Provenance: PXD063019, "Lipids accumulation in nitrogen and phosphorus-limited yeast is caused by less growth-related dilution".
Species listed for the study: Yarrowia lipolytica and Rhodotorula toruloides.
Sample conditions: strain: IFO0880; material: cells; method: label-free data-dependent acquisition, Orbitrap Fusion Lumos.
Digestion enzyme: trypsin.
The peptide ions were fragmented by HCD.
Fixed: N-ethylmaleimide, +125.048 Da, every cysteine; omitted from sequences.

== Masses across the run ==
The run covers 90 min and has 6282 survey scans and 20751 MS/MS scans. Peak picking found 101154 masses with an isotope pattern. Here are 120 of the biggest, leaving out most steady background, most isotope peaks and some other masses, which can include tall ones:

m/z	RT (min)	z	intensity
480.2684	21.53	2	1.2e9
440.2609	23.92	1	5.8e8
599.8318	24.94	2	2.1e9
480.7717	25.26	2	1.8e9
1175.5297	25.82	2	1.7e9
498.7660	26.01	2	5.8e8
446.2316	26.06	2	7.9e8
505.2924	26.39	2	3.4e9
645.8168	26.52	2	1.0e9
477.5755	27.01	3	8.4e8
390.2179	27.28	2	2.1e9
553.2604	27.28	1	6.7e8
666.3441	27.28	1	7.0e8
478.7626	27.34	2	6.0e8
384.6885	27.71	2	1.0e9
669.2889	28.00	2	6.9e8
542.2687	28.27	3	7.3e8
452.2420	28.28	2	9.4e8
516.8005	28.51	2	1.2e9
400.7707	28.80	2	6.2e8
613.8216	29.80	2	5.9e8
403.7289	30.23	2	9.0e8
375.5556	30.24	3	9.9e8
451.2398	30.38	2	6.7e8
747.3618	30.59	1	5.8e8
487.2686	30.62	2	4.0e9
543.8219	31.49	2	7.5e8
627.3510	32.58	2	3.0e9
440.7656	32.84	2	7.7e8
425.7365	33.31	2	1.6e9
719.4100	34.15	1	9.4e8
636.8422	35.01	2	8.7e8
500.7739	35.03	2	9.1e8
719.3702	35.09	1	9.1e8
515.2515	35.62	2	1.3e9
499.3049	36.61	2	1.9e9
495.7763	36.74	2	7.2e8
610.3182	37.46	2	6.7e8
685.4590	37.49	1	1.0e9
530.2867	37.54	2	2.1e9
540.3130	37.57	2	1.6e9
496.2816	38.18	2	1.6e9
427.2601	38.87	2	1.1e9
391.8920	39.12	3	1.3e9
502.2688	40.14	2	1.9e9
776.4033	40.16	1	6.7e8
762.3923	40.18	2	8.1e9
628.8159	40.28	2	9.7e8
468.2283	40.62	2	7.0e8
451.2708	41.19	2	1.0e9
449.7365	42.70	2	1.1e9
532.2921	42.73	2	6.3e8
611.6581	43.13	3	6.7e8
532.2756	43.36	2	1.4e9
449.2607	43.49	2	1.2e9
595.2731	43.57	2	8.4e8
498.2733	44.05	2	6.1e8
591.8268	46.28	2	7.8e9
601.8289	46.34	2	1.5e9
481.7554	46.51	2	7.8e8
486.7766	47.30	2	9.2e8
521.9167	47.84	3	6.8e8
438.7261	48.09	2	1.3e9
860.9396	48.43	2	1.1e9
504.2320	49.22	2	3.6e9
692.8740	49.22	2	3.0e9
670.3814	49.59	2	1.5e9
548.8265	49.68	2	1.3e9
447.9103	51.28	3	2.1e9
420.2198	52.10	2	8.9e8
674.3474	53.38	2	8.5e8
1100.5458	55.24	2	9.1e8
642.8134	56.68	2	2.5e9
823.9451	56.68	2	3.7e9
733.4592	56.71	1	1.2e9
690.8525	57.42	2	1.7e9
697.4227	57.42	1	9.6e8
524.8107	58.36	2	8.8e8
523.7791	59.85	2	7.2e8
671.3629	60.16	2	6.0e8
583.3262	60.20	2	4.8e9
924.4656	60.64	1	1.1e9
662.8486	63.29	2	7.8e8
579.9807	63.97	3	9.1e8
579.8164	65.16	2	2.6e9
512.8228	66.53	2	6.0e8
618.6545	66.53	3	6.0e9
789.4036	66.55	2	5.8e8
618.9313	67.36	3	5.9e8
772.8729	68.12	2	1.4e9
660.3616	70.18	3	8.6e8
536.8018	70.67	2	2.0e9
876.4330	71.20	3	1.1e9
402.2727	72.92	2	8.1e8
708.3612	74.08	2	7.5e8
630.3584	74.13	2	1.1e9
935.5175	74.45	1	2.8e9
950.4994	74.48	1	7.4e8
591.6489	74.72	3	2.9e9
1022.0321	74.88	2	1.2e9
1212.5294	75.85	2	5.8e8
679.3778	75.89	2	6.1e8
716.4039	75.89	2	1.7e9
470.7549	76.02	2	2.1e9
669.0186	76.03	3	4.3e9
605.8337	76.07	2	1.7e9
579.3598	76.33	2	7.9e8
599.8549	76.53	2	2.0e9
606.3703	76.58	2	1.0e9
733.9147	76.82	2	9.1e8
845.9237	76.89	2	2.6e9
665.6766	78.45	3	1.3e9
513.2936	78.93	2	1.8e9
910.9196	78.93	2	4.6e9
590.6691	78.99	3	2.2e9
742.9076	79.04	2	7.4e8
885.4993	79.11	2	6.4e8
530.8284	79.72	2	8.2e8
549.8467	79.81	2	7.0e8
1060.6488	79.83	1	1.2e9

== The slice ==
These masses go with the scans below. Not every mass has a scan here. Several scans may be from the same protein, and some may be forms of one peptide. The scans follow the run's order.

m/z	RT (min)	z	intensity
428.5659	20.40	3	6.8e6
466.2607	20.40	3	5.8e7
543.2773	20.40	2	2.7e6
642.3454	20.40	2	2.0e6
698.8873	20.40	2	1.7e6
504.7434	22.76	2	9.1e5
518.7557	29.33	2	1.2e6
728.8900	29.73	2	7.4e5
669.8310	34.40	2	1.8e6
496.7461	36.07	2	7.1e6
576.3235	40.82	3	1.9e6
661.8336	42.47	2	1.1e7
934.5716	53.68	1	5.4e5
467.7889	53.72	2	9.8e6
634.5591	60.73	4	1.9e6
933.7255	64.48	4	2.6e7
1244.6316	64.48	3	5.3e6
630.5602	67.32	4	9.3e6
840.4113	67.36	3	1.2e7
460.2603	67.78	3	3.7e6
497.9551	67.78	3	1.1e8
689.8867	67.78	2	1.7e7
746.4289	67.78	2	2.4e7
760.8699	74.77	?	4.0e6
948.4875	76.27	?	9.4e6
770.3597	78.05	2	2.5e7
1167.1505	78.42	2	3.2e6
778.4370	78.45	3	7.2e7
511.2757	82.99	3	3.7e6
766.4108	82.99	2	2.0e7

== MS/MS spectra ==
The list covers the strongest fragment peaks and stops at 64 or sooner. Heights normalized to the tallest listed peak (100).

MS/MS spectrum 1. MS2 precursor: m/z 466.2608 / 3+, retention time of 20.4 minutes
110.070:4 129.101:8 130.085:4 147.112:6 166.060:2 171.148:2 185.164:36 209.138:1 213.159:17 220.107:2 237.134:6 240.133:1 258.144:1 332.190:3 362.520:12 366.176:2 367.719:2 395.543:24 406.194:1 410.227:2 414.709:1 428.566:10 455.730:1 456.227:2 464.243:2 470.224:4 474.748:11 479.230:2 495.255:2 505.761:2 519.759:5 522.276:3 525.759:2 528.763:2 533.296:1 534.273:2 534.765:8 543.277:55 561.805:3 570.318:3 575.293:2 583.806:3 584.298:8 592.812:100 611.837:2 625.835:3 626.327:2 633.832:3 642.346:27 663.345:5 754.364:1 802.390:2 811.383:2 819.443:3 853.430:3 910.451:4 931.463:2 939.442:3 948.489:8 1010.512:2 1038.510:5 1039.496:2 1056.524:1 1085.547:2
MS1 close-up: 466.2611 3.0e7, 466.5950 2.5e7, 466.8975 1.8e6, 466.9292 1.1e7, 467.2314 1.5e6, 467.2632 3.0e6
Fragment assignments:
* 147.112 = y1
* 332.190 = y3
* 495.255 = y4
* 663.345 = y6
* 819.443 = y7
* 410.227 = y7^2+
* 948.489 = y8
* 474.748 = y8^2+
* 1085.547 = y9
* 543.277 = y9^2+
* 362.520 = y9^3+
* 592.812 = y10^2+
* 395.543 = y10^3+
* 642.346 = y11^2+
* 428.566 = y11^3+
* 213.159 = b2
* 367.719 = b6^2+
* 533.296 = b9^2+
* 561.805 = b10^2+
* 625.835 = b11^2+
* 129.101 = y1-H2O
* 130.085 = y1-NH3
* 258.144 = y2-NH3
* 931.463 = y8-NH3
* 534.273 = y9-H2O^2+
* 534.765 = y9-NH3^2+
* 583.806 = y10-H2O^2+
* 584.298 = y10-NH3^2+
* 633.832 = y11-NH3^2+
* 185.164 = a2
* 209.138 = internal VH-CO
* 237.134 = internal VH
* 366.176 = internal VHE
* 522.276 = internal VHER
* 110.070 = immonium H
Best hit: LVVHERPAYGQK
Reliability: firm, 99%
Source protein: Large ribosomal subunit protein uL2m (FGENESH: predicted gene_8.105, A0A0K3CFA8)

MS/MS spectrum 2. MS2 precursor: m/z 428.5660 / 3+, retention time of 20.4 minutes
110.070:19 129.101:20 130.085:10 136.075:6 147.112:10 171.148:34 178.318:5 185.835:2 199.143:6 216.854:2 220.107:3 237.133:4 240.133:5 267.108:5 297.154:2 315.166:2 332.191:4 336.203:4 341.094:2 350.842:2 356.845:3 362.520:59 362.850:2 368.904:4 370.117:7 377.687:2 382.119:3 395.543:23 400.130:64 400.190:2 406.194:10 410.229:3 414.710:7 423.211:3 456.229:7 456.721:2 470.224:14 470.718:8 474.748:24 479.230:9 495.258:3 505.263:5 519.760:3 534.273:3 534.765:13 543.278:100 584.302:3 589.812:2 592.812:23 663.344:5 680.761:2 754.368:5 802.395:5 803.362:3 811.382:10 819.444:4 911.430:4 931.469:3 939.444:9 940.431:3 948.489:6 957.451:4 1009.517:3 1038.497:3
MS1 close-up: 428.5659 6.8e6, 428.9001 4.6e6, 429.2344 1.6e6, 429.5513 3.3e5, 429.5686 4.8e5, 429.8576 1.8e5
Compared with scan 1, the neutral mass is about 113.08 Da lighter. The two peak together, so the shorter may have broken off the longer in the ion source. The peaks in common include that scan's y7, y7^2+, y8, y8^2+, y9^2+, y9^3+, y10^2+ and y10^3+. Shifted by that mass, divided by the ion's charge: scan 1's b10^2+ to 505.263 (b9^2+ here).
Fragment assignments:
* 147.112 = y1
* 332.191 = y3
* 495.258 = y4
* 663.344 = y6
* 819.444 = y7
* 410.229 = y7^2+
* 948.489 = y8
* 474.748 = y8^2+
* 543.278 = y9^2+
* 362.520 = y9^3+
* 592.812 = y10^2+
* 395.543 = y10^3+
* 199.143 = b2
* 336.203 = b3
* 1009.517 = b9
* 505.263 = b9^2+
* 129.101 = y1-H2O
* 130.085 = y1-NH3
* 315.166 = y3-NH3
* 931.469 = y8-NH3
* 534.273 = y9-H2O^2+
* 534.765 = y9-NH3^2+
* 584.302 = y10-NH3^2+
* 171.148 = a2
* 237.133 = internal VH
* 267.108 = internal HE
* 423.211 = internal HER
* 110.070 = immonium H
* 136.075 = immonium Y
Best hit: VVHERPAYGQK
Reliability: firm, 99%
Source protein: Large ribosomal subunit protein uL2m (FGENESH: predicted gene_8.105, A0A0K3CFA8)

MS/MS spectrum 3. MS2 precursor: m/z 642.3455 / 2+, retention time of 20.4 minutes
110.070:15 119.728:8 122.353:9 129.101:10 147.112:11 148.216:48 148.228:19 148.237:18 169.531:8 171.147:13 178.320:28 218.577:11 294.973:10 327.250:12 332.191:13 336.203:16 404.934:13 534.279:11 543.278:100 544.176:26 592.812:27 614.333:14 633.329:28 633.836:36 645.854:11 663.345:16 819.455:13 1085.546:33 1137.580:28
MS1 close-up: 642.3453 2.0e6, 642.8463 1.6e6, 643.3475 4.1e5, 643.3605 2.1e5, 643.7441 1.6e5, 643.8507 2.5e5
Same neutral mass as scan 2, at another charge and at about the same time. Shared peaks include scan 2's b3, y1, y3, y6, y7, y9^2+ and y10^2+.
Fragment assignments:
* 147.112 = y1
* 332.191 = y3
* 663.345 = y6
* 819.455 = y7
* 1085.546 = y9
* 543.278 = y9^2+
* 592.812 = y10^2+
* 336.203 = b3
* 1137.580 = b10
* 129.101 = y1-H2O
* 534.279 = y9-H2O^2+
* 171.147 = a2
* 633.836 = parent-NH3^2+
* 110.070 = immonium H
Best hit: VVHERPAYGQK
Reliability: firm, 99%
Source protein: Large ribosomal subunit protein uL2m (FGENESH: predicted gene_8.105, A0A0K3CFA8)

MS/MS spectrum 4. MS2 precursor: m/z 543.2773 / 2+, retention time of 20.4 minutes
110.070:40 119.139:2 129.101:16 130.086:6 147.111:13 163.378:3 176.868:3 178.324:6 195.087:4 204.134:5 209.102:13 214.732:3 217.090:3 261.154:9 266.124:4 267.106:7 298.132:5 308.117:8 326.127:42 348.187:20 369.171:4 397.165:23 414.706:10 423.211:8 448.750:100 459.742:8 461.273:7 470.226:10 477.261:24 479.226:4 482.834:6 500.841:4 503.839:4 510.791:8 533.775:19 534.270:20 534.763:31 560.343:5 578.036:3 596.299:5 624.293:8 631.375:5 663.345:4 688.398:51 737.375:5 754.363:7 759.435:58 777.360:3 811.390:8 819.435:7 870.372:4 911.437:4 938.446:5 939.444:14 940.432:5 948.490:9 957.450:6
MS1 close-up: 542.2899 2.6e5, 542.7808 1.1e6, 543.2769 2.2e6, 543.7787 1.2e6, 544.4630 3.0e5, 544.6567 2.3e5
Compared with scan 2, this peptide measures about 198.14 Da lighter. The two peak together, so the shorter may have broken off the longer in the ion source. Shared peaks include that scan's y1, y6 and y8. Moved by the same mass: scan 2's b9 to 811.390 (b7 here).
Fragment assignments:
* 147.111 = y1
* 663.345 = y6
* 948.490 = y8
* 267.106 = b2
* 423.211 = b3
* 754.363 = b6
* 811.390 = b7
* 939.444 = b8
* 470.226 = b8^2+
* 129.101 = y1-H2O
* 130.086 = y1-NH3
* 369.171 = b6-NH3^2+
* 534.270 = parent-H2O^2+
* 534.763 = parent-NH3^2+
* 110.070 = immonium H
Best hit: HERPAYGQK
Reliability: firm, 99%
Source protein: Large ribosomal subunit protein uL2m (FGENESH: predicted gene_8.105, A0A0K3CFA8)

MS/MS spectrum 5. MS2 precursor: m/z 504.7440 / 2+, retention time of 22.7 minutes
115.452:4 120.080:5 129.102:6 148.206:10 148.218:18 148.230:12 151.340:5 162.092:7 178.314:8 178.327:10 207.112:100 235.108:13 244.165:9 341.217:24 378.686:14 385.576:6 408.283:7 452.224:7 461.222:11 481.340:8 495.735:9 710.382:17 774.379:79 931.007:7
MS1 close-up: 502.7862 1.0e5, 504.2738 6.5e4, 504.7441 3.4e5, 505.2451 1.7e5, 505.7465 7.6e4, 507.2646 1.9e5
Fragment assignments:
* 244.165 = y2
* 341.217 = y3
* 774.379 = y7
* 461.222 = y8^2+
* 235.108 = b2
* 129.102 = y1-H2O
* 710.382 = y7-CH4SO
* 378.686 = y7-H2O^2+
* 452.224 = y8-H2O^2+
* 207.112 = a2
* 495.735 = parent-H2O^2+
* 120.080 = immonium F
Best hit: SFGTM[Oxidation]QPPK
Reliability: good, 95%
Source protein: Splicing factor YJU2 (RHTO0S_08e02322g, A0A061B214)

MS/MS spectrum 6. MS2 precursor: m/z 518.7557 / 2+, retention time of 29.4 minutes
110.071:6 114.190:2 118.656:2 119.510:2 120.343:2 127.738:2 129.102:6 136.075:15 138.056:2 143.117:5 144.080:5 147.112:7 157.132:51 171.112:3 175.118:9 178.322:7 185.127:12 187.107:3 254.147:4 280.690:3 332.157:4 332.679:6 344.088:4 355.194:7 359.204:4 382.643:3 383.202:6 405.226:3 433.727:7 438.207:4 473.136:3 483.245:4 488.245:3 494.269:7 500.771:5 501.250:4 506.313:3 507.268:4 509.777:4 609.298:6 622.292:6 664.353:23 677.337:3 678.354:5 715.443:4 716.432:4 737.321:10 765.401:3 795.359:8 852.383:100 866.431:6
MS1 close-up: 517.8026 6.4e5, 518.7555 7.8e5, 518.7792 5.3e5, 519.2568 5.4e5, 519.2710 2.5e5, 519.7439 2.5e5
Fragment assignments:
* 175.118 = y1
* 494.269 = y4
* 609.298 = y5
* 795.359 = y7
* 852.383 = y8
* 185.127 = b2
* 157.132 = a2
* 143.117 = internal IG-CO
* 171.112 = internal IG
* 136.075 = immonium Y
Best hit: AIGGEDGYVR
Reliability: firm, 99%
Source protein: Eukaryotic translation initiation factor 3 subunit I (FGENESH: predicted gene_14.185, A0A0K3CMA7)

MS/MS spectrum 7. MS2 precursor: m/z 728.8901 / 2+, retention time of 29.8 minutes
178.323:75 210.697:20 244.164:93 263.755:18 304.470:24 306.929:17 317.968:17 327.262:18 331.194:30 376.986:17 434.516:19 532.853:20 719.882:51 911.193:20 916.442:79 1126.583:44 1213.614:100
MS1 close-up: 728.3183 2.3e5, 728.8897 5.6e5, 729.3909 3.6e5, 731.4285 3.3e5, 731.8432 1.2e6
Fragment assignments:
* 244.164 = y2
* 331.194 = y3
* 916.442 = b9
* 1126.583 = b11
* 1213.614 = b12
* 719.882 = parent-H2O^2+
Best hit: IRDSAASTNPLSPK
Reliability: tentative, 60%
Source protein: Zn(2)-C6 fungal-type domain-containing protein (FGENESH: predicted gene_7.239, A0A0K3CGC6), if the peptide is right

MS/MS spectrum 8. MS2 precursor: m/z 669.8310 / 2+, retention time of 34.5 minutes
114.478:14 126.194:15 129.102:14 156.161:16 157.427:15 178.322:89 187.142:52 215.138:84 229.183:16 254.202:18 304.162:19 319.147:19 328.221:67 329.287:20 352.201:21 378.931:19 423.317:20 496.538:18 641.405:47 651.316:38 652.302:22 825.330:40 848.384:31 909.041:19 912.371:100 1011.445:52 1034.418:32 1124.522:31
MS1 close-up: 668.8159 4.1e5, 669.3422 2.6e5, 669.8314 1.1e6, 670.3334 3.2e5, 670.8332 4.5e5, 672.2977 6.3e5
Fragment assignments:
* 825.330 = y8
* 912.371 = y9
* 1011.445 = y10
* 1124.522 = y11
* 215.138 = b2
* 328.221 = b3
* 129.102 = y1-H2O
* 187.142 = a2
Best hit: TLLVSGSADNSM[Oxidation]K
Reliability: good, 90%
Source protein: Eukaryotic translation initiation factor 3 subunit I (FGENESH: predicted gene_14.185, A0A0K3CMA7)

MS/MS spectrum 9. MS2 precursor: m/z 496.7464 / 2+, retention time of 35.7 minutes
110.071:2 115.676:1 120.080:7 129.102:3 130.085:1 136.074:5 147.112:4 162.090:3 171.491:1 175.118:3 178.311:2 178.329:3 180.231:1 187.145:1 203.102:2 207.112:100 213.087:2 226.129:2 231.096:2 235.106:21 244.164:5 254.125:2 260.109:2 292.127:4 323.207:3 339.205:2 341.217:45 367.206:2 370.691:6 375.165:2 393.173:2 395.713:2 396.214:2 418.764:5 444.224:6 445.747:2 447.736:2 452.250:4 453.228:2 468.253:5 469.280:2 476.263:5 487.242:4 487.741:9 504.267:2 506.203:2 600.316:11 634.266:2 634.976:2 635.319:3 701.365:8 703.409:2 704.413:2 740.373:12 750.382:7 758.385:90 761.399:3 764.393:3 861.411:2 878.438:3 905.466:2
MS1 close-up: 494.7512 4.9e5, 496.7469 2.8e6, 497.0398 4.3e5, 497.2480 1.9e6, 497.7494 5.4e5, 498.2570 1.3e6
Compared with scan 5, this peptide measures about 16.00 Da lighter. Shared peaks include that scan's b2, y2 and y3. Moved by the same mass, divided by the ion's charge: that scan's y7 to 758.385, y8^2+ to 453.228.
Fragment assignments:
* 147.112 = y1
* 244.164 = y2
* 341.217 = y3
* 469.280 = y4
* 600.316 = y5
* 701.365 = y6
* 758.385 = y7
* 453.228 = y8^2+
* 235.106 = b2
* 292.127 = b3
* 393.173 = b4
* 129.102 = y1-H2O
* 130.085 = y1-NH3
* 323.207 = y3-H2O
* 452.250 = y4-NH3
* 740.373 = y7-H2O
* 370.691 = y7-H2O^2+
* 444.224 = y8-H2O^2+
* 375.165 = b4-H2O
* 506.203 = b5-H2O
* 634.266 = b6-H2O
* 207.112 = a2
* 487.741 = parent-H2O^2+
* 120.080 = immonium F
Best hit: SFGTMQPPK
Reliability: firm, 99%
Source protein: Splicing factor YJU2 (RHTO0S_08e02322g, A0A061B214)

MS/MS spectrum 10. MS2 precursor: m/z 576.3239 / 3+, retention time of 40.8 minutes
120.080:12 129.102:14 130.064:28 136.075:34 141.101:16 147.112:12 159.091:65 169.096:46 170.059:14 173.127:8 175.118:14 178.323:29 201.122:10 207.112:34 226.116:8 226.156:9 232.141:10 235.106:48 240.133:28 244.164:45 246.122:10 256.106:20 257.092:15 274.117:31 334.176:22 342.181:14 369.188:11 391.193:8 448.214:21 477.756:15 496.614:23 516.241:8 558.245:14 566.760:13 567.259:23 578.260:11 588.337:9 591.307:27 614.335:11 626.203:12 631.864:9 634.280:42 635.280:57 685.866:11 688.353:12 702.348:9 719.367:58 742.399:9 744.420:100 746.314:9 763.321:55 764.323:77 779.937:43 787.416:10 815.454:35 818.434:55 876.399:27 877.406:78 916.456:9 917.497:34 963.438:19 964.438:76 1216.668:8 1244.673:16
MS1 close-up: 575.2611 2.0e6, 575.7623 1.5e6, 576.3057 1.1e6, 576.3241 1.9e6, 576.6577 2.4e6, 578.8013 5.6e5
Fragment assignments:
* 147.112 = y1
* 244.164 = y2
* 588.337 = y12^2+
* 631.864 = y13^2+
* 744.420 = y15^2+
* 496.614 = y15^3+
* 779.937 = y16^2+
* 815.454 = y17^2+
* 169.096 = b2
* 240.133 = b3
* 685.866 = b15^2+
* 742.399 = b16^2+
* 129.102 = y1-H2O
* 226.156 = y2-H2O
* 448.214 = b5-NH3
* 141.101 = a2
Best hit: PAAPQSVRPPTGPGGIPK
Reliability: good, 90%
Source protein: Large ribosomal subunit protein uL2m (FGENESH: predicted gene_8.105, A0A0K3CFA8)

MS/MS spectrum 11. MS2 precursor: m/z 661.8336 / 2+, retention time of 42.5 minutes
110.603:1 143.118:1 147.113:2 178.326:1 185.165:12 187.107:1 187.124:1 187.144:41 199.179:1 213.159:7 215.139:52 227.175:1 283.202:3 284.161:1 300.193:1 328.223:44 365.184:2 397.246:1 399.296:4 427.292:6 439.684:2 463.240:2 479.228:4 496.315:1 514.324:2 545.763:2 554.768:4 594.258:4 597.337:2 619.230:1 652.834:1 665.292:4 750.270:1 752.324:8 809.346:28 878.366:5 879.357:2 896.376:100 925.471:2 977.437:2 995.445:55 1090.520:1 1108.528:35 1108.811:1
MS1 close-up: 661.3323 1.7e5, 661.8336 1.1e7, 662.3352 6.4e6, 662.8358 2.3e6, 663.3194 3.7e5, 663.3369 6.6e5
Compared with scan 8, the neutral mass is about 15.99 Da lighter. The peaks in common include that scan's b2 and b3. Shifted by that mass: that scan's y8 to 809.346, y9 to 896.376, y10 to 995.445, y11 to 1108.528.
Fragment assignments:
* 147.113 = y1
* 365.184 = y3
* 479.228 = y4
* 594.258 = y5
* 665.292 = y6
* 752.324 = y7
* 809.346 = y8
* 896.376 = y9
* 995.445 = y10
* 1108.528 = y11
* 554.768 = y11^2+
* 215.139 = b2
* 328.223 = b3
* 427.292 = b4
* 514.324 = b5
* 878.366 = y9-H2O
* 879.357 = y9-NH3
* 439.684 = y9-H2O^2+
* 977.437 = y10-H2O
* 1090.520 = y11-H2O
* 545.763 = y11-H2O^2+
* 496.315 = b5-H2O
* 187.144 = a2
* 399.296 = a4
* 652.834 = parent-H2O^2+
* 185.165 = internal LV-CO
* 187.107 = internal VS
* 199.179 = internal LL-CO
* 213.159 = internal LV
* 227.175 = internal LL
* 300.193 = internal LVS
Best hit: TLLVSGSADNSMK
Reliability: firm, 99%
Source protein: Eukaryotic translation initiation factor 3 subunit I (FGENESH: predicted gene_14.185, A0A0K3CMA7)

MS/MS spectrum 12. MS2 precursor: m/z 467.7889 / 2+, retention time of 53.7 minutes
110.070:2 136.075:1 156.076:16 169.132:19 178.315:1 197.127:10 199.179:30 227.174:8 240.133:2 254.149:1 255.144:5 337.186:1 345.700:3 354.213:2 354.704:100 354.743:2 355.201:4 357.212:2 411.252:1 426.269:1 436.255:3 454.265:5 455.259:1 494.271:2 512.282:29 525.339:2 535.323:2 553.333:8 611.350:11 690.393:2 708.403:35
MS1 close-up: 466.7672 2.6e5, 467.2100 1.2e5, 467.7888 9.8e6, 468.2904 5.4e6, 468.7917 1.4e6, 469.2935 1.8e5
Fragment assignments:
* 156.076 = y1
* 255.144 = y2
* 354.213 = y3
* 455.259 = y4
* 512.282 = y5
* 611.350 = y6
* 708.403 = y7
* 354.704 = y7^2+
* 227.174 = b2
* 494.271 = y5-H2O
* 690.393 = y7-H2O
* 345.700 = y7-H2O^2+
* 199.179 = a2
* 169.132 = internal PV-CO
* 197.127 = internal PV
* 254.149 = internal PVG
* 357.212 = internal VGTV
* 454.265 = internal PVGTV
* 553.333 = internal PVGTVV
* 110.070 = immonium H
Best hit: LIPVGTVVH
Reliability: firm, 99%
Source protein: Large ribosomal subunit protein uL2m (FGENESH: predicted gene_8.105, A0A0K3CFA8)

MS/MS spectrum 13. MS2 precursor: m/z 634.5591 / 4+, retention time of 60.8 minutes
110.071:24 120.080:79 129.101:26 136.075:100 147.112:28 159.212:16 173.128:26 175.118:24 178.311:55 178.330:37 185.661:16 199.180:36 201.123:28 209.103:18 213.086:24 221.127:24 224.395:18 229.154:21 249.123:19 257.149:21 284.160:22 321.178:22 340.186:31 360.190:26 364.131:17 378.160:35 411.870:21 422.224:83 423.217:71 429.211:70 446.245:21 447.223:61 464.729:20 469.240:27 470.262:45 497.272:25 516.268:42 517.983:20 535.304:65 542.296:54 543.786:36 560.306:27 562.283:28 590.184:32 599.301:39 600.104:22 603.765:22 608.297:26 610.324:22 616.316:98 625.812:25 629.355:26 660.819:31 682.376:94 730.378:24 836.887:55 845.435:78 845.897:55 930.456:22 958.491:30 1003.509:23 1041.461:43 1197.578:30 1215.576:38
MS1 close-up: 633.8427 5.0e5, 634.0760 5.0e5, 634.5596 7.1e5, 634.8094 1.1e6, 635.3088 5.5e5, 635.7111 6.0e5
Fragment assignments:
* 147.112 = y1
* 321.178 = y3
* 422.224 = y4
* 535.304 = y5
* 682.376 = y6
* 1003.509 = y9
* 1215.576 = y11
* 608.297 = y11^2+
* 209.103 = b2
* 516.268 = b5
* 629.355 = b6
* 845.435 = b8
* 423.217 = b8^2+
* 543.786 = b10^2+
* 411.870 = b11^3+
* 660.819 = b12^2+
* 845.897 = b16^2+
* 129.101 = y1-H2O
* 1197.578 = y11-H2O
* 599.301 = y11-H2O^2+
* 836.887 = b16-H2O^2+
* 213.086 = internal PD
* 110.071 = immonium H
* 120.080 = immonium F
* 136.075 = immonium Y
Best hit: AHHGIITDLQM[Oxidation]SPDGTYFITSSK
Reliability: firm, 99%
Source protein: Eukaryotic translation initiation factor 3 subunit I (FGENESH: predicted gene_14.185, A0A0K3CMA7)

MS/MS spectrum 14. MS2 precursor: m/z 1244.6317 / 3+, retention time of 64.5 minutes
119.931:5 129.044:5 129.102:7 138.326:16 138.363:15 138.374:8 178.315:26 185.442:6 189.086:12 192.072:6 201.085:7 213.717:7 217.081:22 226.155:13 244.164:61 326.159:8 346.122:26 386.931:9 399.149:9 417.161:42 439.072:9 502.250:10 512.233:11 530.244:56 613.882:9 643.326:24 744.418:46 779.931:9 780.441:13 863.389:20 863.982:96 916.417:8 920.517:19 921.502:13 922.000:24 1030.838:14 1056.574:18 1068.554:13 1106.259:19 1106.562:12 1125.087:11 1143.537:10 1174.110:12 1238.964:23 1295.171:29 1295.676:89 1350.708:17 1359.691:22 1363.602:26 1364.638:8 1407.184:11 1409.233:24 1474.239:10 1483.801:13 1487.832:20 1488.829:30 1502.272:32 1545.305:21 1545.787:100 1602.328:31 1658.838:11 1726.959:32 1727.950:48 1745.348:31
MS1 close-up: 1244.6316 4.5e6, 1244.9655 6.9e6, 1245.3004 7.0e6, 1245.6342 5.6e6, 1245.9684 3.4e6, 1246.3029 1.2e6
Against scan 10, this peptide measures about 2004.92 Da heavier. Shared peaks include scan 10's y2, y15^2+ and y16^2+.
Fragment assignments:
* 244.164 = y2
* 920.517 = y10
* 1487.832 = y15
* 744.418 = y15^2+
* 779.931 = y16^2+
* 1726.959 = y18
* 863.982 = y18^2+
* 921.502 = y19^2+
* 1295.171 = y26^2+
* 1545.305 = y31^2+
* 217.081 = b2
* 346.122 = b3
* 417.161 = b4
* 530.244 = b5
* 643.326 = b6
* 916.417 = b9
* 1143.537 = b11
* 129.102 = y1-H2O
* 226.155 = y2-H2O
* 1350.708 = y27-NH3^2+
* 399.149 = b4-H2O
* 512.233 = b5-H2O
* 189.086 = a2
* 502.250 = a5
* 1238.964 = parent-NH3^3+
* 201.085 = internal EA
* 922.000 = y19^2+ M+1
* 1488.829 = y15 M+1
* 1727.950 = y18 M+1
Best hit: SEEALISGEVQPEDHGLVDPAAPQSVRPPTGPGGIPK
Reliability: good, 90%
Source protein: Large ribosomal subunit protein uL2m (FGENESH: predicted gene_8.105, A0A0K3CFA8)

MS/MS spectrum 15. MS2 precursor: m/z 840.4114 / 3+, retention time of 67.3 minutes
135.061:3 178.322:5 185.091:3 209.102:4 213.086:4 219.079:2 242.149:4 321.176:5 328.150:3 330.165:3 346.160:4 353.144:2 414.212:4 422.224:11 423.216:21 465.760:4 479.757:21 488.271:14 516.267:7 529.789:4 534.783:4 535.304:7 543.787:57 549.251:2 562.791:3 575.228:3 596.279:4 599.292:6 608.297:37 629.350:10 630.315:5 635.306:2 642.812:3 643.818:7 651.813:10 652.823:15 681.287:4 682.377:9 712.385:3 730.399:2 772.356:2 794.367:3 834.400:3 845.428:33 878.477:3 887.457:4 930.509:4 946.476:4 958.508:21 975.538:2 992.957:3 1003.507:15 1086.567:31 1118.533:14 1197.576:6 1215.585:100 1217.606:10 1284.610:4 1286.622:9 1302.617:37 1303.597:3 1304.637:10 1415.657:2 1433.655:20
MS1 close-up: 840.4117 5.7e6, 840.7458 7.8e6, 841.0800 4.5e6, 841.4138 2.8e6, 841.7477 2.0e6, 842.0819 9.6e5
Relative to scan 13, this peptide measures about 15.99 Da lighter. The peaks in common include scan 13's b10^2+, y3, y4, y5, y6, y9, y11 and y11^2+. Shifted by that mass, divided by the ion's charge: that scan's b12^2+ to 652.823.
Fragment assignments:
* 321.176 = y3
* 422.224 = y4
* 535.304 = y5
* 682.377 = y6
* 1003.507 = y9
* 1118.533 = y10
* 1215.585 = y11
* 608.297 = y11^2+
* 1302.617 = y12
* 651.813 = y12^2+
* 1433.655 = y13
* 209.102 = b2
* 346.160 = b3
* 516.267 = b5
* 629.350 = b6
* 730.399 = b7
* 845.428 = b8
* 423.216 = b8^2+
* 958.508 = b9
* 479.757 = b9^2+
* 1086.567 = b10
* 543.787 = b10^2+
* 1217.606 = b11
* 1304.637 = b12
* 652.823 = b12^2+
* 992.957 = b18^2+
* 1197.576 = y11-H2O
* 599.292 = y11-H2O^2+
* 1284.610 = y12-H2O
* 642.812 = y12-H2O^2+
* 1415.657 = y13-H2O
* 772.356 = y14-H2O^2+
* 328.150 = b3-H2O
* 712.385 = b7-H2O
* 414.212 = b8-H2O^2+
* 534.783 = b10-H2O^2+
* 1286.622 = b12-H2O
* 643.818 = b12-H2O^2+
* 488.271 = a5
* 930.509 = a9
* 834.400 = parent-H2O^3+
* 185.091 = internal SP
* 213.086 = internal PD
* 219.079 = internal MS
* 242.149 = internal LQ
* 330.165 = internal ITD
* 681.287 = internal PDGTYF
Best hit: AHHGIITDLQMSPDGTYFITSSK
Reliability: firm, 99%
Source protein: Eukaryotic translation initiation factor 3 subunit I (FGENESH: predicted gene_14.185, A0A0K3CMA7)

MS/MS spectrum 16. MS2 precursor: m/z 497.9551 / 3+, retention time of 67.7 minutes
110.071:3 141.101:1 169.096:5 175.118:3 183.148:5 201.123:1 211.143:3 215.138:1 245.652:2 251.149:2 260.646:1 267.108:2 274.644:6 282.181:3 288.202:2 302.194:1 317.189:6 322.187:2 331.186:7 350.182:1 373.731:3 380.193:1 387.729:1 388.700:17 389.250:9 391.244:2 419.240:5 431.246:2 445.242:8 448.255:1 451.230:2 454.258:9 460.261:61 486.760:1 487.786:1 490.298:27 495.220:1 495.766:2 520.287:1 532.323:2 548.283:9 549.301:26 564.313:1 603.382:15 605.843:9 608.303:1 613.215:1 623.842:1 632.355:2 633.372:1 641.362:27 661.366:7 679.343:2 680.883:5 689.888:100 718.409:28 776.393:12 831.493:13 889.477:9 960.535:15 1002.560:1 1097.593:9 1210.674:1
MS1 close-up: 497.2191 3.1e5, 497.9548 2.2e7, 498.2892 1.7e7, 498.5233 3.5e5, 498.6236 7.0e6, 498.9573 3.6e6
Fragment assignments:
* 175.118 = y1
* 288.202 = y2
* 389.250 = y3
* 490.298 = y4
* 245.652 = y4^2+
* 603.382 = y5
* 302.194 = y5^2+
* 718.409 = y6
* 831.493 = y7
* 960.535 = y8
* 1097.593 = y9
* 549.301 = y9^2+
* 1210.674 = y10
* 605.843 = y10^2+
* 641.362 = y11^2+
* 689.888 = y12^2+
* 460.261 = y12^3+
* 211.143 = b2
* 282.181 = b3
* 532.323 = b5
* 661.366 = b6
* 331.186 = b6^2+
* 387.729 = b7^2+
* 889.477 = b8
* 445.242 = b8^2+
* 1002.560 = b9
* 632.355 = y11-H2O^2+
* 680.883 = y12-H2O^2+
* 183.148 = a2
* 633.372 = a6
* 141.101 = internal PA-CO
* 169.096 = internal PA
* 215.138 = internal IT
* 251.149 = internal IH
* 267.108 = internal HE
* 322.187 = internal AIH
* 380.193 = internal IHE
* 419.240 = internal PAIH
* 451.230 = internal AIHE
* 495.220 = internal HEID
* 548.283 = internal PAIHE
* 110.071 = immonium H
Best hit: LPAIHEIDITTLR
Reliability: firm, 99%
Source protein: Large ribosomal subunit protein uL2m (FGENESH: predicted gene_8.105, A0A0K3CFA8)

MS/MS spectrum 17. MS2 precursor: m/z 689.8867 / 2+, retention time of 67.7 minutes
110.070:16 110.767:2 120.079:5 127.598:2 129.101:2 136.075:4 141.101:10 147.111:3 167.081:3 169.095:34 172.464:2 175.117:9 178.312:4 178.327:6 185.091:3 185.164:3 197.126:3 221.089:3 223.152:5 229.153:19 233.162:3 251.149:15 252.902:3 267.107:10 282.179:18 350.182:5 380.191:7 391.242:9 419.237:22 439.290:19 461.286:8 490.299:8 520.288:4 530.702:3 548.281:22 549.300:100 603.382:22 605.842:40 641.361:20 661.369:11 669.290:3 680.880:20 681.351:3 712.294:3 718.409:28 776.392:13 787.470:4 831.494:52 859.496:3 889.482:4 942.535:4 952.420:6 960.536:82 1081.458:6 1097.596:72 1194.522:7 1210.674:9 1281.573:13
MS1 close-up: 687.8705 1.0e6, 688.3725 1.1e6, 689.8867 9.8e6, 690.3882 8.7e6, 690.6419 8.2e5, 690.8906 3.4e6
Relative to scan 16, the neutral mass is about 113.08 Da lighter. The two peak together, so the shorter may have broken off the longer in the ion source. Shared peaks include that scan's y6, y7, y8, y9, y9^2+, y10, y10^2+ and y11^2+. Shifted by that mass: that scan's b3 to 169.095 (b2 here), b5 to 419.237 (b4 here), b6 to 548.281 (b5 here), b8 to 776.392 (b7 here), b9 to 889.482 (b8 here).
Fragment assignments:
* 175.117 = y1
* 490.299 = y4
* 603.382 = y5
* 718.409 = y6
* 831.494 = y7
* 960.536 = y8
* 1097.596 = y9
* 549.300 = y9^2+
* 1210.674 = y10
* 605.842 = y10^2+
* 641.361 = y11^2+
* 169.095 = b2
* 282.179 = b3
* 419.237 = b4
* 548.281 = b5
* 661.369 = b6
* 776.392 = b7
* 889.482 = b8
* 942.535 = y8-H2O
* 141.101 = a2
* 391.242 = a4
* 520.288 = a5
* 680.880 = parent-H2O^2+
* 251.149 = internal IH
* 267.107 = internal HE
* 380.191 = internal IHE
* 110.070 = immonium H
Best hit: PAIHEIDITTLR
Reliability: firm, 99%
Source protein: Large ribosomal subunit protein uL2m (FGENESH: predicted gene_8.105, A0A0K3CFA8)

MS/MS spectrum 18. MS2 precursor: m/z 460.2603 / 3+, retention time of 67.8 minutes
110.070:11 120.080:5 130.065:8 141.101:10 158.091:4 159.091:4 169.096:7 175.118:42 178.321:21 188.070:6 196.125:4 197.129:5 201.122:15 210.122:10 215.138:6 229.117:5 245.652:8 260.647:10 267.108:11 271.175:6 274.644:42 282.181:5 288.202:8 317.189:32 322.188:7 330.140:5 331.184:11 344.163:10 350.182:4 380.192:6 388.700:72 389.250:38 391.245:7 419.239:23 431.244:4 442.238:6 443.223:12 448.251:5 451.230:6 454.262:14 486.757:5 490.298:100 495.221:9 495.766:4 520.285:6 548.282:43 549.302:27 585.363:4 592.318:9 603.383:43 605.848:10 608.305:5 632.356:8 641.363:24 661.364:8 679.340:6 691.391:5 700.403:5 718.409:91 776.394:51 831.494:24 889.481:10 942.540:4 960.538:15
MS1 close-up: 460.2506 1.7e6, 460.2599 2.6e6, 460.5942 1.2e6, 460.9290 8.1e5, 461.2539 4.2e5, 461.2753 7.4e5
The same neutral mass as scan 17, in a different charge state and at about the same time. The peaks in common include scan 17's y4, y5, y6, y7, y8, y9^2+, y10^2+ and y11^2+.
Fragment assignments:
* 175.118 = y1
* 288.202 = y2
* 389.250 = y3
* 490.298 = y4
* 245.652 = y4^2+
* 603.383 = y5
* 718.409 = y6
* 831.494 = y7
* 960.538 = y8
* 549.302 = y9^2+
* 605.848 = y10^2+
* 641.363 = y11^2+
* 169.096 = b2
* 282.181 = b3
* 419.239 = b4
* 210.122 = b4^2+
* 548.282 = b5
* 274.644 = b5^2+
* 661.364 = b6
* 331.184 = b6^2+
* 776.394 = b7
* 388.700 = b7^2+
* 889.481 = b8
* 495.766 = b9^2+
* 158.091 = y1-NH3
* 271.175 = y2-NH3
* 585.363 = y5-H2O
* 700.403 = y6-H2O
* 632.356 = y11-H2O^2+
* 486.757 = b9-H2O^2+
* 141.101 = a2
* 391.245 = a4
* 520.285 = a5
* 454.262 = parent-H2O^3+
* 197.129 = internal IT-H2O
* 201.122 = internal ID-CO
* 215.138 = internal IT
* 229.117 = internal ID
* 267.108 = internal HE
* 322.188 = internal AIH
* 380.192 = internal IHE
* 451.230 = internal AIHE
* 495.221 = internal HEID
* 110.070 = immonium H
Best hit: PAIHEIDITTLR
Reliability: firm, 99%
Source protein: Large ribosomal subunit protein uL2m (FGENESH: predicted gene_8.105, A0A0K3CFA8)

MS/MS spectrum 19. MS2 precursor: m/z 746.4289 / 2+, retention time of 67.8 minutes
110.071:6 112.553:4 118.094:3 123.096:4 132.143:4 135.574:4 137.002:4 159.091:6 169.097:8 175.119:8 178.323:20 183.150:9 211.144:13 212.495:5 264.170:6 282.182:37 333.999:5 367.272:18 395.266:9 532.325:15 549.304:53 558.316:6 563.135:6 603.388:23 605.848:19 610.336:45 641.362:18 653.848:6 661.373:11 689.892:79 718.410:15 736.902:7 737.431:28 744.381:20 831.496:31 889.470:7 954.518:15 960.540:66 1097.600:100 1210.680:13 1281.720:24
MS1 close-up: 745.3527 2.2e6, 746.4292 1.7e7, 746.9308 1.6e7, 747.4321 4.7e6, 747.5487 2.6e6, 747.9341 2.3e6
Same neutral mass as scan 16, at another charge and at about the same time. Shared peaks include that scan's y7, y8, y9, y9^2+, y10, y10^2+, y11^2+ and y12^2+.
Fragment assignments:
* 175.119 = y1
* 603.388 = y5
* 718.410 = y6
* 831.496 = y7
* 960.540 = y8
* 1097.600 = y9
* 549.304 = y9^2+
* 1210.680 = y10
* 605.848 = y10^2+
* 1281.720 = y11
* 641.362 = y11^2+
* 689.892 = y12^2+
* 211.144 = b2
* 282.182 = b3
* 395.266 = b4
* 532.325 = b5
* 661.373 = b6
* 889.470 = b8
* 264.170 = b3-H2O
* 183.150 = a2
* 367.272 = a4
* 737.431 = parent-H2O^2+
* 169.097 = internal PA
* 110.071 = immonium H
Best hit: LPAIHEIDITTLR
Reliability: firm, 99%
Source protein: Large ribosomal subunit protein uL2m (FGENESH: predicted gene_8.105, A0A0K3CFA8)

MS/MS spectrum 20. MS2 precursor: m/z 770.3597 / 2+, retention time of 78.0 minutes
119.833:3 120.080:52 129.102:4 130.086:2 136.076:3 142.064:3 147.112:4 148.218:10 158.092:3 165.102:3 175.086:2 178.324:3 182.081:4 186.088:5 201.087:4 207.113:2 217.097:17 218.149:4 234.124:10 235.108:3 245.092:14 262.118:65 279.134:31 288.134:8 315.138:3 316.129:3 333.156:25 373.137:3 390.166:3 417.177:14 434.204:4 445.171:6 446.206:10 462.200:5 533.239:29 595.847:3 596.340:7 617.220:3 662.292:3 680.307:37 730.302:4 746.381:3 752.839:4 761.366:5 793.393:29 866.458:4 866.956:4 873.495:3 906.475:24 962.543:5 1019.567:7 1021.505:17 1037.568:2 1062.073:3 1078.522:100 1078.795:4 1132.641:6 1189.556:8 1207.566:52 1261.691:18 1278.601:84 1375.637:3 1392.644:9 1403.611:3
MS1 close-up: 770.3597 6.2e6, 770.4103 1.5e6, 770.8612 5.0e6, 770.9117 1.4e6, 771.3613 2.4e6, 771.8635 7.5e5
Fragment assignments:
* 147.112 = y1
* 218.149 = y2
* 446.206 = y3
* 533.239 = y4
* 680.307 = y5
* 793.393 = y6
* 906.475 = y7
* 1021.505 = y8
* 1078.522 = y9
* 1207.566 = y10
* 1278.601 = y11
* 1392.644 = y12
* 262.118 = b2
* 333.156 = b3
* 462.200 = b4
* 129.102 = y1-H2O
* 130.086 = y1-NH3
* 662.292 = y5-H2O
* 1189.556 = y10-H2O
* 245.092 = b2-NH3
* 316.129 = b3-NH3
* 445.171 = b4-NH3
* 617.220 = b6-NH3
* 730.302 = b7-NH3
* 234.124 = a2
* 434.204 = a4
* 158.092 = internal NA-CO
* 186.088 = internal NA
* 201.087 = internal AE
* 207.113 = internal FS-CO
* 217.097 = internal FS-H2O
* 235.108 = internal FS
* 373.137 = internal AEGD
* 120.080 = immonium F
Best hit: FNAEGDLLFSCAK
Reliability: firm, 99%
Source protein: Eukaryotic translation initiation factor 3 subunit I (FGENESH: predicted gene_14.185, A0A0K3CMA7)

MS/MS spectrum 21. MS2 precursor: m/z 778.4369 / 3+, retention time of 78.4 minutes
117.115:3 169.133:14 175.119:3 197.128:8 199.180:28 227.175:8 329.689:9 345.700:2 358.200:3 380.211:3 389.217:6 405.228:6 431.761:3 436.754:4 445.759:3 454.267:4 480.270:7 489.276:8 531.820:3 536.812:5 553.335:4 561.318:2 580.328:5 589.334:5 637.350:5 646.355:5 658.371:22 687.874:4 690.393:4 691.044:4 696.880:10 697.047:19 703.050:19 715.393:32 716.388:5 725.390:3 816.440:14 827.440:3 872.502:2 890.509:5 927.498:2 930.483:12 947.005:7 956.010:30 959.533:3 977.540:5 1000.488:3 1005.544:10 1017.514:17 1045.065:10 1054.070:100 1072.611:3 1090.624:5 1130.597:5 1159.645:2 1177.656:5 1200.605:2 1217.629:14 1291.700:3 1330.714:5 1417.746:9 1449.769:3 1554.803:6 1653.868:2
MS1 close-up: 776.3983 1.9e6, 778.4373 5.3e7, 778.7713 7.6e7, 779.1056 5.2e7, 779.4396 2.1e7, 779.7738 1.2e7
Against scan 12, the neutral mass is about 1398.73 Da heavier. The peaks in common include scan 12's b2. Shifted by that mass, divided by the ion's charge: scan 12's y1 to 1554.803 (y15 here), y2 to 1653.868 (y16 here), y7^2+ to 1054.070 (y21^2+ here).
Fragment assignments:
* 175.119 = y1
* 405.228 = y3
* 561.318 = y5
* 658.371 = y6
* 329.689 = y6^2+
* 715.393 = y7
* 358.200 = y7^2+
* 816.440 = y8
* 930.483 = y9
* 1017.514 = y10
* 1130.597 = y11
* 1217.629 = y12
* 1330.714 = y13
* 1417.746 = y14
* 1554.803 = y15
* 1653.868 = y16
* 827.440 = y16^2+
* 927.498 = y18^2+
* 956.010 = y19^2+
* 1005.544 = y20^2+
* 1054.070 = y21^2+
* 703.050 = y21^3+
* 227.175 = b2
* 1000.488 = y10-NH3
* 1200.605 = y12-NH3
* 947.005 = y19-H2O^2+
* 1045.065 = y21-H2O^2+
* 199.180 = a2
* 169.133 = internal PV-CO
* 197.128 = internal PV
* 454.267 = internal PVGTV
* 553.335 = internal PVGTVV
Best hit: LIPVGTVVHSISLSNTGPGVMVR
Reliability: firm, 99%
Source protein: Large ribosomal subunit protein uL2m (FGENESH: predicted gene_8.105, A0A0K3CFA8)

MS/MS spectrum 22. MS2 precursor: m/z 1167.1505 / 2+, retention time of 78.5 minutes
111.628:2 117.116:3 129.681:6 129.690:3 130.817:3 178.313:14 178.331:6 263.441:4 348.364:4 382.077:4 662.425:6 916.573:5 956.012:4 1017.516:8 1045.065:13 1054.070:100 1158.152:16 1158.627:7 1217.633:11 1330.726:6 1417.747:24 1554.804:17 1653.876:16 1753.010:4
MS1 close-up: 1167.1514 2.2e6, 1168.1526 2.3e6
Same neutral mass as scan 21, at another charge and at about the same time. The peaks in common include scan 21's y10, y12, y13, y14, y15, y16, y19^2+ and y21^2+.
Fragment assignments:
* 1017.516 = y10
* 1217.633 = y12
* 1330.726 = y13
* 1417.747 = y14
* 1554.804 = y15
* 1653.876 = y16
* 956.012 = y19^2+
* 1054.070 = y21^2+
* 1045.065 = y21-H2O^2+
* 662.425 = b7-H2O
* 1158.152 = parent-H2O^2+
Best hit: LIPVGTVVHSISLSNTGPGVMVR
Reliability: good, 90%
Source protein: Large ribosomal subunit protein uL2m (FGENESH: predicted gene_8.105, A0A0K3CFA8)

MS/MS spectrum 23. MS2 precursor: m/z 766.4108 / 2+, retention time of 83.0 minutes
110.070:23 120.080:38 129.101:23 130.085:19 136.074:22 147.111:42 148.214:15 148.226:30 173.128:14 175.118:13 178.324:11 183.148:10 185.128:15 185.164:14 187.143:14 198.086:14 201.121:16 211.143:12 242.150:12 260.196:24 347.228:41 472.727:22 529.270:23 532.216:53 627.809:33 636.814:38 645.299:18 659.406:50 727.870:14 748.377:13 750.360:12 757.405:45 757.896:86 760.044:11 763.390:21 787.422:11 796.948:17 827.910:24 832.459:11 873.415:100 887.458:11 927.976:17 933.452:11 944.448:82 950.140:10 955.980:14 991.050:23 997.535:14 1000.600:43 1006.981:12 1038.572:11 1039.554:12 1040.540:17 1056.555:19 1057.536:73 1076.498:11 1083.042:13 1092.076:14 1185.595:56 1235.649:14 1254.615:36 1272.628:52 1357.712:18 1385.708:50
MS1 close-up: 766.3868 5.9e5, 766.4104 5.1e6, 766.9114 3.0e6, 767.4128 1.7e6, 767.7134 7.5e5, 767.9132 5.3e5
Fragment assignments:
* 147.111 = y1
* 260.196 = y2
* 347.228 = y3
* 659.406 = y6
* 1000.600 = y9
* 532.216 = b4
* 645.299 = b5
* 873.415 = b7
* 944.448 = b8
* 472.727 = b8^2+
* 1057.536 = b9
* 529.270 = b9^2+
* 1185.595 = b10
* 1272.628 = b11
* 636.814 = b11^2+
* 1385.708 = b12
* 129.101 = y1-H2O
* 130.085 = y1-NH3
* 1357.712 = y12-H2O
* 1254.615 = b11-H2O
* 627.809 = b11-H2O^2+
* 757.405 = parent-H2O^2+
* 757.896 = parent-NH3^2+
* 173.128 = internal SI-CO
* 185.128 = internal AL
* 201.121 = internal SI
* 242.150 = internal LQ
Best hit: REMDILDALQSIK
Reliability: firm, 99%
Source protein: Splicing factor YJU2 (RHTO0S_08e02322g, A0A061B214)

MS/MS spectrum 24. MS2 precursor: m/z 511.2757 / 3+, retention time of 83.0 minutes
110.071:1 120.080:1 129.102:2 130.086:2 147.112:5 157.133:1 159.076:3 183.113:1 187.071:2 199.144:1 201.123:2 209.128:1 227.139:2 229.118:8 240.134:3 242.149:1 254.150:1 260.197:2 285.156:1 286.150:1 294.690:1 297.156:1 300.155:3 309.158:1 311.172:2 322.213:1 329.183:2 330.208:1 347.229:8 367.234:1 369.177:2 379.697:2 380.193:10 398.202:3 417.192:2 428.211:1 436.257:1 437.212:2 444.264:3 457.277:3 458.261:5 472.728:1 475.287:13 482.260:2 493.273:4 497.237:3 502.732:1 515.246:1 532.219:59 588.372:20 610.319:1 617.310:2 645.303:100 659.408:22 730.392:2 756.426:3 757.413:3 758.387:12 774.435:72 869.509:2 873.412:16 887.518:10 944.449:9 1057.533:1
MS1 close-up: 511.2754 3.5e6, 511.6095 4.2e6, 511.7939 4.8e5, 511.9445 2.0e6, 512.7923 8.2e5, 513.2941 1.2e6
Same neutral mass as scan 23, in a different charge state and at about the same time. The peaks in common include that scan's b7, b8, b8^2+, b9, y1, y2, y3 and y6.
Fragment assignments:
* 147.112 = y1
* 260.197 = y2
* 347.229 = y3
* 475.287 = y4
* 588.372 = y5
* 294.690 = y5^2+
* 659.408 = y6
* 330.208 = y6^2+
* 774.435 = y7
* 887.518 = y8
* 444.264 = y8^2+
* 286.150 = b2
* 417.192 = b3
* 532.219 = b4
* 645.303 = b5
* 758.387 = b6
* 379.697 = b6^2+
* 873.412 = b7
* 437.212 = b7^2+
* 944.449 = b8
* 472.728 = b8^2+
* 1057.533 = b9
* 129.102 = y1-H2O
* 130.086 = y1-NH3
* 457.277 = y4-H2O
* 458.261 = y4-NH3
* 756.426 = y7-H2O
* 757.413 = y7-NH3
* 869.509 = y8-H2O
* 617.310 = a5
* 730.392 = a6
* 159.076 = internal DA-CO
* 183.113 = internal SI-H2O
* 187.071 = internal DA
* 201.123 = internal SI
* 229.118 = internal DI
* 242.149 = internal LQ
* 300.155 = internal LDA
* 311.172 = internal LQS-H2O
* 329.183 = internal LQS
* 428.211 = internal DALQ
Best hit: REMDILDALQSIK
Reliability: firm, 99%
Source protein: Splicing factor YJU2 (RHTO0S_08e02322g, A0A061B214)

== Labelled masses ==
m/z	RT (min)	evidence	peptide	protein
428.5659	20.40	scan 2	VVHERPAYGQK	Large ribosomal subunit protein uL2m (A0A0K3CFA8)
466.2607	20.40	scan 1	LVVHERPAYGQK	Large ribosomal subunit protein uL2m (A0A0K3CFA8)
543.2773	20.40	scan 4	HERPAYGQK	Large ribosomal subunit protein uL2m (A0A0K3CFA8)
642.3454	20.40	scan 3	VVHERPAYGQK	Large ribosomal subunit protein uL2m (A0A0K3CFA8)
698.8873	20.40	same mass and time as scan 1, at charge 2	LVVHERPAYGQK	Large ribosomal subunit protein uL2m (A0A0K3CFA8)
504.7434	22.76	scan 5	SFGTM[Oxidation]QPPK	Splicing factor YJU2 (A0A061B214)
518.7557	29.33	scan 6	AIGGEDGYVR	Eukaryotic translation initiation factor 3 subunit I (A0A0K3CMA7)
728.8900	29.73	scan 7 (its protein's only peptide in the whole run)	IRDSAASTNPLSPK (uncertain)	Zn(2)-C6 fungal-type domain-containing protein (A0A0K3CGC6), if the peptide is right (rests on one peptide)
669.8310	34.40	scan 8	TLLVSGSADNSM[Oxidation]K	Eukaryotic translation initiation factor 3 subunit I (A0A0K3CMA7)
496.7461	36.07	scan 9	SFGTMQPPK	Splicing factor YJU2 (A0A061B214)
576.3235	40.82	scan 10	PAAPQSVRPPTGPGGIPK	Large ribosomal subunit protein uL2m (A0A0K3CFA8)
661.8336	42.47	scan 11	TLLVSGSADNSMK	Eukaryotic translation initiation factor 3 subunit I (A0A0K3CMA7)
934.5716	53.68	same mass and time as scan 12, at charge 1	LIPVGTVVH	Large ribosomal subunit protein uL2m (A0A0K3CFA8)
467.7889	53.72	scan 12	LIPVGTVVH	Large ribosomal subunit protein uL2m (A0A0K3CFA8)
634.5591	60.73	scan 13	AHHGIITDLQM[Oxidation]SPDGTYFITSSK	Eukaryotic translation initiation factor 3 subunit I (A0A0K3CMA7)
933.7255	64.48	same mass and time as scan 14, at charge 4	SEEALISGEVQPEDHGLVDPAAPQSVRPPTGPGGIPK	Large ribosomal subunit protein uL2m (A0A0K3CFA8)
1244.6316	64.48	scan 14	SEEALISGEVQPEDHGLVDPAAPQSVRPPTGPGGIPK	Large ribosomal subunit protein uL2m (A0A0K3CFA8)
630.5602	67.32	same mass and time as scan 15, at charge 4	AHHGIITDLQMSPDGTYFITSSK	Eukaryotic translation initiation factor 3 subunit I (A0A0K3CMA7)
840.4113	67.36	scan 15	AHHGIITDLQMSPDGTYFITSSK	Eukaryotic translation initiation factor 3 subunit I (A0A0K3CMA7)
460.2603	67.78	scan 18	PAIHEIDITTLR	Large ribosomal subunit protein uL2m (A0A0K3CFA8)
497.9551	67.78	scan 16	LPAIHEIDITTLR	Large ribosomal subunit protein uL2m (A0A0K3CFA8)
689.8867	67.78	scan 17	PAIHEIDITTLR	Large ribosomal subunit protein uL2m (A0A0K3CFA8)
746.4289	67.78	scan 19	LPAIHEIDITTLR	Large ribosomal subunit protein uL2m (A0A0K3CFA8)
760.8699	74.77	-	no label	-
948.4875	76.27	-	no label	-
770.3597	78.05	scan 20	FNAEGDLLFSCAK	Eukaryotic translation initiation factor 3 subunit I (A0A0K3CMA7)
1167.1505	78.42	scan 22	LIPVGTVVHSISLSNTGPGVMVR	Large ribosomal subunit protein uL2m (A0A0K3CFA8)
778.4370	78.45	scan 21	LIPVGTVVHSISLSNTGPGVMVR	Large ribosomal subunit protein uL2m (A0A0K3CFA8)
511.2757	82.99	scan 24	REMDILDALQSIK	Splicing factor YJU2 (A0A061B214)
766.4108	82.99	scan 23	REMDILDALQSIK	Splicing factor YJU2 (A0A061B214)

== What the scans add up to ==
- Scans 1, 2, 3, 4, 10, 12, 14, 16, 17, 18, 19, 21 and 22: 9 peptides of Large ribosomal subunit protein uL2m (FGENESH: predicted gene_8.105, A0A0K3CFA8). These scans cover residues 189-238, 252-274 and 390-401 of its 407 residues.
- Scans 5, 9, 23 and 24: 2 peptides of Splicing factor YJU2 (RHTO0S_08e02322g, A0A061B214). These scans cover residues 146-158 and 302-310 of its 328 residues.
- Scans 6, 8, 11, 13, 15 and 20: 4 peptides of Eukaryotic translation initiation factor 3 subunit I (FGENESH: predicted gene_14.185, A0A0K3CMA7). These scans cover residues 18-30, 65-77, 189-211 and 314-323 of its 345 residues.